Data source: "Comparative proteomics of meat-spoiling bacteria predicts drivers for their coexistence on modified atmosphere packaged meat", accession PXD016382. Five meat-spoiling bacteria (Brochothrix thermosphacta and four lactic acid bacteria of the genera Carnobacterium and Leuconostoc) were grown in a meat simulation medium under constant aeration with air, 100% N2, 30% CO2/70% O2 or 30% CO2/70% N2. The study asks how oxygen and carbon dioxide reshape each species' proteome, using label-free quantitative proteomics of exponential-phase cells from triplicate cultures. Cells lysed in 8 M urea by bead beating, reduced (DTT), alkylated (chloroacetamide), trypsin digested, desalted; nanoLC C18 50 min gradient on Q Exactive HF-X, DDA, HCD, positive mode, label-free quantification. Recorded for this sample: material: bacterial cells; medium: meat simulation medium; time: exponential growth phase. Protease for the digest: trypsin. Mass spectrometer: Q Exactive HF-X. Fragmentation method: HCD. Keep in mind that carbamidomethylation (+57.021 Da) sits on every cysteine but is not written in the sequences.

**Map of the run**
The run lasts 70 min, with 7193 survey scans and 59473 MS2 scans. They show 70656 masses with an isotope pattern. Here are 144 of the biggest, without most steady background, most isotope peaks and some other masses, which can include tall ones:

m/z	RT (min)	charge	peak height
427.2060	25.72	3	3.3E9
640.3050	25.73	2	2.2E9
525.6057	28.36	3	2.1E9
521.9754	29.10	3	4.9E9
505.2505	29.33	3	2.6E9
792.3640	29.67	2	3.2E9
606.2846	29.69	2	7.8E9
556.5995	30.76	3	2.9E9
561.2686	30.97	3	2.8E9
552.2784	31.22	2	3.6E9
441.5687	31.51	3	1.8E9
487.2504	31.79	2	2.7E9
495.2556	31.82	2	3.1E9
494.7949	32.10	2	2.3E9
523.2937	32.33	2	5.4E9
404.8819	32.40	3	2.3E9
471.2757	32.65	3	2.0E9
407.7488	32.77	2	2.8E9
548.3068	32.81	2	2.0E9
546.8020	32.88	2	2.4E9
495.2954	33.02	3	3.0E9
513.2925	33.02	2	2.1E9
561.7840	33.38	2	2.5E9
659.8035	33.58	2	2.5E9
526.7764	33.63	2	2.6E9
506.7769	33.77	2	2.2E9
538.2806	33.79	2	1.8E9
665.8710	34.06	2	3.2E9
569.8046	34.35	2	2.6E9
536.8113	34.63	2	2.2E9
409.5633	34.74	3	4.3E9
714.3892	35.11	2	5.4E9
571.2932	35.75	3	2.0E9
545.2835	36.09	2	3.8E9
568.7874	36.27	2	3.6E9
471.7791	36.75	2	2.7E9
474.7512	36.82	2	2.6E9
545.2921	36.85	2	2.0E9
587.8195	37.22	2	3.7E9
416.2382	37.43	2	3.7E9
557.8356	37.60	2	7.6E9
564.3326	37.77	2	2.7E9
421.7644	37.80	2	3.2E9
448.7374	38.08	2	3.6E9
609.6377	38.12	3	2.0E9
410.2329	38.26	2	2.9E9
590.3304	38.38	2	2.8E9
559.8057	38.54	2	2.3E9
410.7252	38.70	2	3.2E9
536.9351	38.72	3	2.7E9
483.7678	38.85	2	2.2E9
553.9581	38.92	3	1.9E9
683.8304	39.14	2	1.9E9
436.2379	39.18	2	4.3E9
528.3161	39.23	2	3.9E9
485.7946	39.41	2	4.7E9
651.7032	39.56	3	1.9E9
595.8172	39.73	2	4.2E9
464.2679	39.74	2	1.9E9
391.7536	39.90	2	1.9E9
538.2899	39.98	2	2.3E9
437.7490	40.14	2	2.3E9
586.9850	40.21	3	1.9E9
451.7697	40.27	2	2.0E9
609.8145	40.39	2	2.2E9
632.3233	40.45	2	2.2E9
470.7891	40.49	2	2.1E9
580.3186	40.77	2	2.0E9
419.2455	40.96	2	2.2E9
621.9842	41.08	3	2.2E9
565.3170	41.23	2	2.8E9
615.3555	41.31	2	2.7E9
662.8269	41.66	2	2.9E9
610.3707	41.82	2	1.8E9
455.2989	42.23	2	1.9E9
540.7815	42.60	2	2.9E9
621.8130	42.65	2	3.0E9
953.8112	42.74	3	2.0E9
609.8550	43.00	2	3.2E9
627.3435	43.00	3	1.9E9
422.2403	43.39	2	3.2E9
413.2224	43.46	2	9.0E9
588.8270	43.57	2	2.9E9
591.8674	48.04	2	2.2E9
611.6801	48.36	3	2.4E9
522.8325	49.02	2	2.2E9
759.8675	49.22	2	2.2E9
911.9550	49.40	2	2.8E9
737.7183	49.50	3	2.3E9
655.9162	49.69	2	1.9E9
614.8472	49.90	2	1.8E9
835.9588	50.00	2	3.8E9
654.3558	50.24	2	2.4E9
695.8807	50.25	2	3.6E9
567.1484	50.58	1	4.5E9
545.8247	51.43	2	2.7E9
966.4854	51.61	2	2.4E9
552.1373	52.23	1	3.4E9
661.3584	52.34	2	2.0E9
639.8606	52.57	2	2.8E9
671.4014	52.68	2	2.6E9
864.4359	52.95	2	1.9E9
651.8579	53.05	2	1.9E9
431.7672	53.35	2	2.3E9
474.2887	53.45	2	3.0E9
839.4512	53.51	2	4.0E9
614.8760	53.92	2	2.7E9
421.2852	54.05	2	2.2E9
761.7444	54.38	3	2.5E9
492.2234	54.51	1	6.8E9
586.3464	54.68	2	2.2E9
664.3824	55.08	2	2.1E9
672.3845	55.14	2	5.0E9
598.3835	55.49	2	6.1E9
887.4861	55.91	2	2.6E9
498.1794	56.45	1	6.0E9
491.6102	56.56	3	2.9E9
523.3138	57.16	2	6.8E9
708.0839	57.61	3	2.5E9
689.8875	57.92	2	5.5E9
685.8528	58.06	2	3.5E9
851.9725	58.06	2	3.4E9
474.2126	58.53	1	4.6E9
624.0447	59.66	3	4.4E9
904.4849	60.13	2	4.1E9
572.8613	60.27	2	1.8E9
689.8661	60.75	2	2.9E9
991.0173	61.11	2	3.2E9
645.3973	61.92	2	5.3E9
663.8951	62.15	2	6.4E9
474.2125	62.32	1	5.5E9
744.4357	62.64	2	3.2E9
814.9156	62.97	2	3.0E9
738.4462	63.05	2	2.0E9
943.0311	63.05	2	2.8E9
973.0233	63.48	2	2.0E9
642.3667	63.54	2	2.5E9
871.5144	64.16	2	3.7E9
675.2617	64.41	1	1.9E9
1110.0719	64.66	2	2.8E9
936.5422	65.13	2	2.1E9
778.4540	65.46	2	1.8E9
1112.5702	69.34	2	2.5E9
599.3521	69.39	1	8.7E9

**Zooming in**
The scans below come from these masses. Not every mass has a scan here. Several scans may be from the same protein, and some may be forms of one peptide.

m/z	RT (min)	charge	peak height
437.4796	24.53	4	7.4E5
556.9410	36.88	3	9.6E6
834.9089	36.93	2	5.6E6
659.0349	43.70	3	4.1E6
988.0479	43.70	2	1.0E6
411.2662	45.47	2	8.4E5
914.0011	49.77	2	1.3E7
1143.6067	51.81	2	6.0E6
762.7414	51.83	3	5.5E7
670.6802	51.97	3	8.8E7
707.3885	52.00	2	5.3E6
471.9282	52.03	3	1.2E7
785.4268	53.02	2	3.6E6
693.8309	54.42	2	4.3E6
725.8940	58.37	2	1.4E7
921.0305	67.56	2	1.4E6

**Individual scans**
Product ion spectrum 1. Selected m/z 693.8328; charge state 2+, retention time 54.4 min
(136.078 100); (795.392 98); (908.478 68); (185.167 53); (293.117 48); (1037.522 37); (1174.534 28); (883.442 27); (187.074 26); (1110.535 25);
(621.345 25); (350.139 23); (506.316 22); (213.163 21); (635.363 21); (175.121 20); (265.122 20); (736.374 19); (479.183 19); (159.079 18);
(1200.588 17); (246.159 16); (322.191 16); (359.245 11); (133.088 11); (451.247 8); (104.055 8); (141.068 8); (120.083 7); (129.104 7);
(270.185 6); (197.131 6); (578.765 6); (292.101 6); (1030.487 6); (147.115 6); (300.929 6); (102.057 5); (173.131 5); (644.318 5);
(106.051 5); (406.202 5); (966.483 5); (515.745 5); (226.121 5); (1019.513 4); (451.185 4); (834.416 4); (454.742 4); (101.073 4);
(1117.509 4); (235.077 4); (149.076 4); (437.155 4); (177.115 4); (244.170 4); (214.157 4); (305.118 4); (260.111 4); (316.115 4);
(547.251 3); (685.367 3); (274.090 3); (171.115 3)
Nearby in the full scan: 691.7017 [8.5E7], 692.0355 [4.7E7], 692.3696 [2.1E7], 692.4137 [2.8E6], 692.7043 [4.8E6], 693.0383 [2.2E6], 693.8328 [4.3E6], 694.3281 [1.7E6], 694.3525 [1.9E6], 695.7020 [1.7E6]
Explained peaks: E immonium 102.057, F immonium 120.083, Y immonium 136.078, a2 159.079, y1 175.121, b2 187.074, y2 246.159, int EY-CO 265.122, int EY 293.117, b3 350.139, y3 359.245, int YEI 406.202, int CEF 437.155, a4 451.185, y7^2 454.742, b4 479.183, y4 506.316, y5 635.363, y6 795.392, y7 908.478, y8-H2O 1019.513, y8 1037.522, y9 1200.588
Proposed peptide: GEYEICEFLAR - 99%
Likely also present: VLGSM(ox)FDGIEFR (2+, m/z 693.85): b2 213.163, b3 270.185, y2 322.191, y5 621.345, y6 736.374, y7 883.442, y8 1030.487, y9 1117.509, y10 1174.534

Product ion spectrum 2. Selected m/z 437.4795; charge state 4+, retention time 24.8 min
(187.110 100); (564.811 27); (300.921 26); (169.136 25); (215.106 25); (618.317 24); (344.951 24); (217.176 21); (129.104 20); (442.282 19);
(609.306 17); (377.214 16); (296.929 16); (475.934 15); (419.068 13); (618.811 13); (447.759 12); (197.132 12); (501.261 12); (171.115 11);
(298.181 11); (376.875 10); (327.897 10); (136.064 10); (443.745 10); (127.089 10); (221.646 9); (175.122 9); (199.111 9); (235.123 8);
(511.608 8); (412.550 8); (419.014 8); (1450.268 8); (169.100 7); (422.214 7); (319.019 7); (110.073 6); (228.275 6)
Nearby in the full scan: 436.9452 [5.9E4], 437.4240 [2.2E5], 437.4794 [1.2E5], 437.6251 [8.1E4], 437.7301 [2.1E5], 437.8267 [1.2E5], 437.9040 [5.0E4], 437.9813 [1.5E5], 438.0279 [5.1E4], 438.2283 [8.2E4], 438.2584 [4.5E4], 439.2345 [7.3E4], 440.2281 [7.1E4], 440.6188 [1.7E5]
Explained peaks: no ion series assigned
Proposed peptide: no reliable match

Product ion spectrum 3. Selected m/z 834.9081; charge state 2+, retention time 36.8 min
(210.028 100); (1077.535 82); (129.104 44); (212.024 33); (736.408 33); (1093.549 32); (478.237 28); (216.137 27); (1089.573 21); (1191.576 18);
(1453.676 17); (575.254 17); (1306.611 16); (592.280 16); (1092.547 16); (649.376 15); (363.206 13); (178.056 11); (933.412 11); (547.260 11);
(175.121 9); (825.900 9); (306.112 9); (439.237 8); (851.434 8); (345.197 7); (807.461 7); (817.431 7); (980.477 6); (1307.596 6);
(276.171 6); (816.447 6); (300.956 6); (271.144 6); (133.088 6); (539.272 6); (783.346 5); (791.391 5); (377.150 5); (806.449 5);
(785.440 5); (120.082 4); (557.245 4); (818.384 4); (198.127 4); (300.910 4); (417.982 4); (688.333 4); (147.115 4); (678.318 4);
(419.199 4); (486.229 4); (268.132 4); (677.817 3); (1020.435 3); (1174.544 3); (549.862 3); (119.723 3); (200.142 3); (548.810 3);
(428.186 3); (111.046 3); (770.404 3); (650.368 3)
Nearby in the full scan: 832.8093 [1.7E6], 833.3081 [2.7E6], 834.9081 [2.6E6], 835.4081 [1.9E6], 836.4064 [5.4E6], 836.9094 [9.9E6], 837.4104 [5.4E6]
Explained peaks: F immonium 120.082, y1 175.121, b2-H2O 198.127, b2 216.137, y2 276.171, b3-H2O 345.197, b3 363.206, int FDN 377.150, y3 439.237, b4 478.237, y9^2 539.272, b5-NH3 575.254, b5 592.280, y5 649.376, y6 736.408, y13^2 791.391, b7 818.384, p-H2O^2 825.900, y7 851.434, b8 933.412, y8 980.477, b9 1020.435, y9 1077.535, y10-NH3 1174.544, y10 1191.576, y11 1306.611, y12 1453.676
Proposed peptide: SKFDNPEDSPIYTR - 99%

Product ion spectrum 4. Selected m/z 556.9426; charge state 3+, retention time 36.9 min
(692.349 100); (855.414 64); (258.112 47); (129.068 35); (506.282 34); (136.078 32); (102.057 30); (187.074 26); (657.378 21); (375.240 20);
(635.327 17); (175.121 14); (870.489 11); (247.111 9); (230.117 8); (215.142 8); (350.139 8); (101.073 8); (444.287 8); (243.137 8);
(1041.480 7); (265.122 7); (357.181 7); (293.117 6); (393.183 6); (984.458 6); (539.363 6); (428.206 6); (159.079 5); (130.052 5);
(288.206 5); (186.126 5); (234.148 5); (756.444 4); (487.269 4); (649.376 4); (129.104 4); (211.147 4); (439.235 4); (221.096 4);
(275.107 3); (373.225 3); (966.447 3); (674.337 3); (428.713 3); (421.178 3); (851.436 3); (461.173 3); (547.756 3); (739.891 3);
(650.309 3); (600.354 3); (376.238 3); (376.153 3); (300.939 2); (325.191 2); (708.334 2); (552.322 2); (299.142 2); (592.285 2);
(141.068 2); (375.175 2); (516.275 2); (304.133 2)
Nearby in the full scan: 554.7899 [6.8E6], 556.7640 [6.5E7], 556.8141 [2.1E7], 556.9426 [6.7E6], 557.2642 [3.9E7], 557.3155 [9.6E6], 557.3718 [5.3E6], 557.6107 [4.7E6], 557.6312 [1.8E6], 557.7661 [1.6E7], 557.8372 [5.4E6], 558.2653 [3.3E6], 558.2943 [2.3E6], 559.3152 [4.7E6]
Same neutral mass as scan 3, at another charge and at about the same time. Shared peaks include that scan's b5, y1, y3, y5 and y7.
Explained peaks: E immonium 102.057, Y immonium 136.078, y1 175.121, y5^2 325.191, y3 439.235, y4 552.322, b5 592.285, y5 649.376, y7 851.436
Proposed peptide: SKFDNPEDSPIYTR - 90%
Likely also present: AGEYGEMSIR (2+, m/z 556.77): b2 129.068, b3 258.112, y2 288.206, y3 375.240, b4 421.178, y4 506.282, y5 635.327, y6 692.349, y7 855.414, y8 984.458, y9 1041.480

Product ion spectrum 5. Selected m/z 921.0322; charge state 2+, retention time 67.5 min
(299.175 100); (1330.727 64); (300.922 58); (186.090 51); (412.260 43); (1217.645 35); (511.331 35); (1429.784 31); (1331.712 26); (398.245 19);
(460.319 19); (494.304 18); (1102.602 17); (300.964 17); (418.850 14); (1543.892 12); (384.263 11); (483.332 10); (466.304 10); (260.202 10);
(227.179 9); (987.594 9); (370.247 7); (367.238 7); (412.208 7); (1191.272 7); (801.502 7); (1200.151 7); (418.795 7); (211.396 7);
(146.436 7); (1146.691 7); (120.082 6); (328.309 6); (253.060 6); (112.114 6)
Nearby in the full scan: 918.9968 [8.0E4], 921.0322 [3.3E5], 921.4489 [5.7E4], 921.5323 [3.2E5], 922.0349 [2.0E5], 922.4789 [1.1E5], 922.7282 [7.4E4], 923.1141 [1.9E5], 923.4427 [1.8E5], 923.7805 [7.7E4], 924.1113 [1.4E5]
Explained peaks: b2 186.090, int IL 227.179, y2 260.202, b3 299.175, a4 384.263, b4 412.260, y4 460.319, a5 483.332, b5-NH3 494.304, b5 511.331, y9 987.594, y11 1217.645, y12 1330.727, y13 1429.784
Proposed peptide: ANILVIDDGEDILSIIK - 99%

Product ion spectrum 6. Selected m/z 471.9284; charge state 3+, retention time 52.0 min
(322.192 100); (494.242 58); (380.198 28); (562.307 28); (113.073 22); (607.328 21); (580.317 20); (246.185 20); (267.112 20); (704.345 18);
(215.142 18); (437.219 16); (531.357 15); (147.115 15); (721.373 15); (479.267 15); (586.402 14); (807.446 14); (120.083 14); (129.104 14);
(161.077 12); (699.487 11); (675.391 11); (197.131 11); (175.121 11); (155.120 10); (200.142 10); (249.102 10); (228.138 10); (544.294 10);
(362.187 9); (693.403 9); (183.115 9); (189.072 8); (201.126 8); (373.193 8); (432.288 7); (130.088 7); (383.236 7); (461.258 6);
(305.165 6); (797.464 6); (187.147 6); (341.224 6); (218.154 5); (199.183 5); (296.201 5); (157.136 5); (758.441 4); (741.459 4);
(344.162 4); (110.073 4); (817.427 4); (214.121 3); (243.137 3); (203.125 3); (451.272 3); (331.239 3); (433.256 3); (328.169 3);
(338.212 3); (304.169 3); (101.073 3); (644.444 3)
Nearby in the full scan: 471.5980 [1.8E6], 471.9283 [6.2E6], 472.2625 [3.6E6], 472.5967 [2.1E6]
Explained peaks: H immonium 110.073, F immonium 120.083, y1 175.121, int VT-H2O 183.115, int TL-CO 187.147, int TL-H2O 197.131, int LN-CO 200.142, int VT 201.126, int TL 215.142, int LN 228.138, b2-H2O 249.102, b2 267.112, y5^2 304.169, y2-NH3 305.165, y2 322.192, int LNL 341.224, b3-H2O 362.187, b3 380.198, y3 437.219, a4 451.272, b4-H2O 461.258, b4 479.267, y4 494.242, b5-H2O 562.307, b5 580.317, y5 607.328, b6-H2O 675.391, b6 693.403, y6-NH3 704.345, y6 721.373, b7 807.446, y7-NH3 817.427
Proposed peptide: EHLVTLNLGDFR - 99%

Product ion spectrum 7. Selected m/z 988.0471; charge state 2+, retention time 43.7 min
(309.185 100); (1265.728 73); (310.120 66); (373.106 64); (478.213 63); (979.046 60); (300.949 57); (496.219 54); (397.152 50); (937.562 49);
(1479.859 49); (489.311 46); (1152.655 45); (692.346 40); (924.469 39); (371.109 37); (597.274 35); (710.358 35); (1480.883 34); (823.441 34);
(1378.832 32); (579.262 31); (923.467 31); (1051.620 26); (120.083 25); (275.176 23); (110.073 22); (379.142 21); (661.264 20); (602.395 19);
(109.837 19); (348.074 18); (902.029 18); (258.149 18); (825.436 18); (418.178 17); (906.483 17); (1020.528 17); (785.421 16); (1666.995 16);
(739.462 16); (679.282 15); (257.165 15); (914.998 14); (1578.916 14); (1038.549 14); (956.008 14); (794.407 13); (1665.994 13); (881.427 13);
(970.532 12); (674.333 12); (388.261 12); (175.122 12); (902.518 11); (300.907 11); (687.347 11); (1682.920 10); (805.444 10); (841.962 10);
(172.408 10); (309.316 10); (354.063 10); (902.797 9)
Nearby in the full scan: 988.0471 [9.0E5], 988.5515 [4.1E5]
Explained peaks: H immonium 110.073, y2-H2O 257.165, y2-NH3 258.149, y2 275.176, b3 310.120, b4-H2O 379.142, y3 388.261, b4 397.152, b5-H2O 478.213, y4 489.311, b5 496.219, b6-H2O 579.262, b6 597.274, y5 602.395, b13^2 687.347, b7-H2O 692.346, b7 710.358, y6 739.462, b15-H2O^2 785.421, b15^2 794.407, b8-H2O 805.444, b8 823.441, b16-H2O^2 841.962, y16^2 902.029, b9-H2O 906.483, b17^2 914.998, b9 924.469, y8 937.562, p-H2O^2 979.046, b10-H2O 1020.528, b10 1038.549, y9 1051.620, y10 1152.655, y11 1265.728, y12 1378.832, y13 1479.859, y14 1578.916, y15 1665.994, y15+i 1666.995, b16-H2O 1682.920
Proposed peptide: DGHSVTILTNPTHITIQK - 99%

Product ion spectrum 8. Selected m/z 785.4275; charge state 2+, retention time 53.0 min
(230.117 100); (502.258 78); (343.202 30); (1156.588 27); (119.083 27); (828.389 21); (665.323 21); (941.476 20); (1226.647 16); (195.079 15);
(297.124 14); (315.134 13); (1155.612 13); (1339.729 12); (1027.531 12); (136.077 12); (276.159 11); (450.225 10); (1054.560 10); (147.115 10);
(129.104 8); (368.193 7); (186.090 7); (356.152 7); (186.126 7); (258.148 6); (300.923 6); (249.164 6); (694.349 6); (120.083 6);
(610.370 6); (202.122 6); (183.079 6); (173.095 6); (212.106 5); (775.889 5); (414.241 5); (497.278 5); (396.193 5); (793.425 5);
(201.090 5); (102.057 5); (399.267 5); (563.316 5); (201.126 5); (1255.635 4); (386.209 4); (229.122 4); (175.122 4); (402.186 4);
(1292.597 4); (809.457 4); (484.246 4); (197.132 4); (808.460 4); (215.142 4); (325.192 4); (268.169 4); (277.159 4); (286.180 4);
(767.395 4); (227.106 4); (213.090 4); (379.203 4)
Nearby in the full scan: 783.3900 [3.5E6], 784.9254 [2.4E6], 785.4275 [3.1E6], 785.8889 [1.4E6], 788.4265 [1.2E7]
Explained peaks: E immonium 102.057, y1-H2O 129.104, Y immonium 136.077, y1 147.115, int AT 173.095, int TL-H2O 197.132, a2 202.122, b2-H2O 212.106, b2-NH3 213.090, int TL 215.142, int PE 227.106, b2 230.117, int IY-CO 249.164, y2-H2O 258.148, int LAT-H2O 268.169, y2 276.159, int IY 277.159, int LAT 286.180, b3-H2O 325.192, b3 343.202, int PEE 356.152, int LATL 399.267, b4 414.241, y4-H2O 484.246, b5-H2O 497.278, y4 502.258, b6-H2O 610.370, y5 665.323, y6 828.389, y7 941.476, y8 1054.560, y9 1155.612, y10 1226.647, y11 1339.729
Proposed peptide: TQLATLIYYPEEK picked at isotope +1 - 99%

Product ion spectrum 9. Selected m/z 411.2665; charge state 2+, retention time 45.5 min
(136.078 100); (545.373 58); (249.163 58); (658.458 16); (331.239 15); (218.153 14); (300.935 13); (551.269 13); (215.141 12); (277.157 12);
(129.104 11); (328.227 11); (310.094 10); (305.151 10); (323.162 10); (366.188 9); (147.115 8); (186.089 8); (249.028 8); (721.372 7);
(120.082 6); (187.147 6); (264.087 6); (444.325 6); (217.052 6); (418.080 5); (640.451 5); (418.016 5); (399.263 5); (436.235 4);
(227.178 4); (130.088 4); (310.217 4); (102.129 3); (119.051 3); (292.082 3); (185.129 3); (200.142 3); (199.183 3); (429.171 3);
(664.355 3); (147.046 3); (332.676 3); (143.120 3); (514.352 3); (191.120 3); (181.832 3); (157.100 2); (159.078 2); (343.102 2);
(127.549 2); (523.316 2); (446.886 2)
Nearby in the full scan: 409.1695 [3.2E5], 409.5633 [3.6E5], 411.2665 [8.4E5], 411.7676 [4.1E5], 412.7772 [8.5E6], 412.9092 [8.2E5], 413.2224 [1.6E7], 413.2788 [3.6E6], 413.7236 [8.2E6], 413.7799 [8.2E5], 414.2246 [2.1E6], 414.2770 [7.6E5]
Explained peaks: y1-H2O 129.104, y1-NH3 130.088, Y immonium 136.078, y1 147.115, int LA 185.129, int LT-CO 187.147, int LL-CO 199.183, y2-H2O 200.142, int LT 215.141, y2 218.153, int LL 227.178, a2 249.163, b2 277.157, int LTL-H2O 310.217, int LTL 328.227, y3 331.239, int TLLA 399.263, y4 444.325, y5 545.373, y6-H2O 640.451, y6 658.458
Proposed peptide: YLTLLAK - 99%

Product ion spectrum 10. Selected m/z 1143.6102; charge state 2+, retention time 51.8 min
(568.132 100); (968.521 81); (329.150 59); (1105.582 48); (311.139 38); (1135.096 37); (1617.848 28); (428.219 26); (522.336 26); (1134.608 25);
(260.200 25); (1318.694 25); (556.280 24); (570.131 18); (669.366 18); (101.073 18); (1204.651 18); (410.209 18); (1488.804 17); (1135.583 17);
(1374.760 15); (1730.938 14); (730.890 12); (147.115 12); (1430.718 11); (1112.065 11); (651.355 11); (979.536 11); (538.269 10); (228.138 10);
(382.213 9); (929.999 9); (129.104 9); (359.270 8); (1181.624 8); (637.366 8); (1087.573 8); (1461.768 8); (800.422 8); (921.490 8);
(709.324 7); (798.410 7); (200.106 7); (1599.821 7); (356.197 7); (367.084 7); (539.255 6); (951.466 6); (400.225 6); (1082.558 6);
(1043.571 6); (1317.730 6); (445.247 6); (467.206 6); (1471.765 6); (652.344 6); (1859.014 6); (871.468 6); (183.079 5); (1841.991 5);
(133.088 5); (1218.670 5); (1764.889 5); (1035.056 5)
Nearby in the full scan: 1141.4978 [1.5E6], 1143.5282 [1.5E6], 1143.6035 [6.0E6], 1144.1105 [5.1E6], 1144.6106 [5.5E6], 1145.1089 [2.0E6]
Explained peaks: Q immonium 101.073, y1-H2O 129.104, y1 147.115, b2-H2O 183.079, int AQ 200.106, int QV 228.138, y2 260.200, b3-H2O 311.139, b3 329.150, int QVQ 356.197, y3 359.270, a4 400.225, b4-H2O 410.209, b4 428.219, y4 522.336, b5-H2O 538.269, b5-NH3 539.255, b5 556.280, y5 637.366, b6-H2O 651.355, b6-NH3 652.344, b6 669.366, int PAYDYV 709.324, b7 798.410, y6 800.422, y7 871.468, y16-NH3^2 921.490, y16^2 929.999, b9-H2O 951.466, y8 968.521, y17^2 979.536, y18-NH3^2 1035.056, y18^2 1043.571, b10 1082.558, y9-H2O 1087.573, y9 1105.582, p-H2O^2 1134.608, p-NH3^2 1135.096, b11 1181.624, y10 1204.651, y11 1317.730, b12 1318.694, y12 1374.760, y13-NH3 1471.765, y13 1488.804, y14 1617.848, y15 1730.938, b16 1764.889
Proposed peptide: EAQVQIENGLVHPAYDYVLK - 99%

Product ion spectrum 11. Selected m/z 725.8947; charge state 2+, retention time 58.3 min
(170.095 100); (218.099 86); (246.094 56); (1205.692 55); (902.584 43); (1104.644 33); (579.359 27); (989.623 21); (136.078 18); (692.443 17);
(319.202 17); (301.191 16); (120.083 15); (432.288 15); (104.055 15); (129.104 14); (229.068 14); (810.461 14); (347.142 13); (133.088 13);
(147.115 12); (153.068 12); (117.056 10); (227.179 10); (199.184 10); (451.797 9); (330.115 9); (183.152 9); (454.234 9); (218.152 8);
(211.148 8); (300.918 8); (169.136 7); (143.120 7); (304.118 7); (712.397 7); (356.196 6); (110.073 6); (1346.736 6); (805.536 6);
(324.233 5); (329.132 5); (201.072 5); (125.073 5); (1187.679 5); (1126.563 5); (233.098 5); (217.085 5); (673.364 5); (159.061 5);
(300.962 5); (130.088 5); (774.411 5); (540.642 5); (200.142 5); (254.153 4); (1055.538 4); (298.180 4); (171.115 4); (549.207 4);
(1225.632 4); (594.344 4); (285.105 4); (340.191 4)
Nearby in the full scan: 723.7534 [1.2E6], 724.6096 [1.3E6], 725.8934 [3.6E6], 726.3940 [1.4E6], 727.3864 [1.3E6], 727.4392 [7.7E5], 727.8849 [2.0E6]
Explained peaks: M immonium 104.055, F immonium 120.083, y1-H2O 129.104, y1-NH3 130.088, y1 147.115, int PI-CO 183.152, int II-CO 199.184, y2-H2O 200.142, int PI 211.148, int TD 217.085, a2 218.099, y2 218.152, int II 227.179, b2-NH3 229.068, int MT 233.098, b2 246.094, int SPI 298.180, y3-H2O 301.191, int TDS 304.118, y3 319.202, int PII 324.233, b3-H2O 329.132, b3-NH3 330.115, b3 347.142, y4 432.288, y8^2 451.797, b5 549.207, y5 579.359, y11-H2O^2 594.344, y6 692.443, y7 805.536, y8 902.584, y9 989.623, y10 1104.644, y11-H2O 1187.679, y11 1205.692
Proposed peptide: NMTDSPIIFLTAK - 99%

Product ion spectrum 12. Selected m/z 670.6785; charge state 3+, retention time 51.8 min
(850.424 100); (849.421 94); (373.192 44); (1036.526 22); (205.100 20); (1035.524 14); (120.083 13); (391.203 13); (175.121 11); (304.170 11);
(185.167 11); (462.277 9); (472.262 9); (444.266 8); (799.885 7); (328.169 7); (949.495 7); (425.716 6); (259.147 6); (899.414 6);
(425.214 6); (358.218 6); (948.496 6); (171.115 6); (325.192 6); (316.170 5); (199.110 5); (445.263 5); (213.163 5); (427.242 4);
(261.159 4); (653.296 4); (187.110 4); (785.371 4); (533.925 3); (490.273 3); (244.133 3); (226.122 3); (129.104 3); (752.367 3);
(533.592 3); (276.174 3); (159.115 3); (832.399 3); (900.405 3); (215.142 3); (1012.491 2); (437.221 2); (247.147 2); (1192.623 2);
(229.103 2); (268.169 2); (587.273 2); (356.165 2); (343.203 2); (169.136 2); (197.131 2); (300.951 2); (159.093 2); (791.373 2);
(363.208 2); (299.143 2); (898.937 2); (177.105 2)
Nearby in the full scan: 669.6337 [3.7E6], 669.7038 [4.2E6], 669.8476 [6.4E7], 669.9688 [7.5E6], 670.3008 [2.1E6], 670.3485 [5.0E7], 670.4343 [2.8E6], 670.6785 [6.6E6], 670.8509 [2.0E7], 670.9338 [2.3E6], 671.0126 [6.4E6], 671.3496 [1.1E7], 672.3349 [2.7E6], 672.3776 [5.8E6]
Explained peaks: no ion series assigned
Proposed peptide: unknown

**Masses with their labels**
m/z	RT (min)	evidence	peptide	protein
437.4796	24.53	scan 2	unassigned	-
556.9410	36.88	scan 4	SKFDNPEDSPIYTR	DNA-binding response regulator (A0A7Z8CYR8)
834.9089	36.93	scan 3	SKFDNPEDSPIYTR	DNA-binding response regulator (A0A7Z8CYR8)
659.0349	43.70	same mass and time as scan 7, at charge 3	DGHSVTILTNPTHITIQK	DNA-binding response regulator (A0A7Z8CYR8)
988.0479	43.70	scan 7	DGHSVTILTNPTHITIQK	DNA-binding response regulator (A0A7Z8CYR8)
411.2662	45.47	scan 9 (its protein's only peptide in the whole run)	YLTLLAK	fbp (rests on one peptide)
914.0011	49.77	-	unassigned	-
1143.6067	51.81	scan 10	EAQVQIENGLVHPAYDYVLK	glyQ
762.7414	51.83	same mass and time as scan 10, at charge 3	EAQVQIENGLVHPAYDYVLK	glyQ
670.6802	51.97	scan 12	unassigned	-
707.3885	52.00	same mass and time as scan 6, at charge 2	EHLVTLNLGDFR	DNA-binding response regulator (A0A7Z8CYR8)
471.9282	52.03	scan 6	EHLVTLNLGDFR	DNA-binding response regulator (A0A7Z8CYR8)
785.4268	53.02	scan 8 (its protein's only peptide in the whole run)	TQLATLIYYPEEK picked at isotope +1	fbp (rests on one peptide)
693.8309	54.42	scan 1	GEYEICEFLAR	DNA-binding response regulator (A0A7Z8CYR8)
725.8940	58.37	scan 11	NMTDSPIIFLTAK	DNA-binding response regulator (A0A7Z8CYR8)
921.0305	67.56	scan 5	ANILVIDDGEDILSIIK	DNA-binding response regulator (A0A7Z8CYR8)

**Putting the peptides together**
- Scans 1, 3, 4, 5, 6, 7 and 11: 6 peptides of DNA-binding response regulator (CKN69_05540, A0A7Z8CYR8). These scans cover residues 2-18, 24-41, 68-80, 121-132, 152-162 and 198-211 of its 219 residues.
- Scans 8 and 9: 2 peptides of Fructose-1,6-bisphosphatase class 3 (fbp, A0A7Z8D449). These scans cover residues 7-13 and 81-93 of its 653 residues.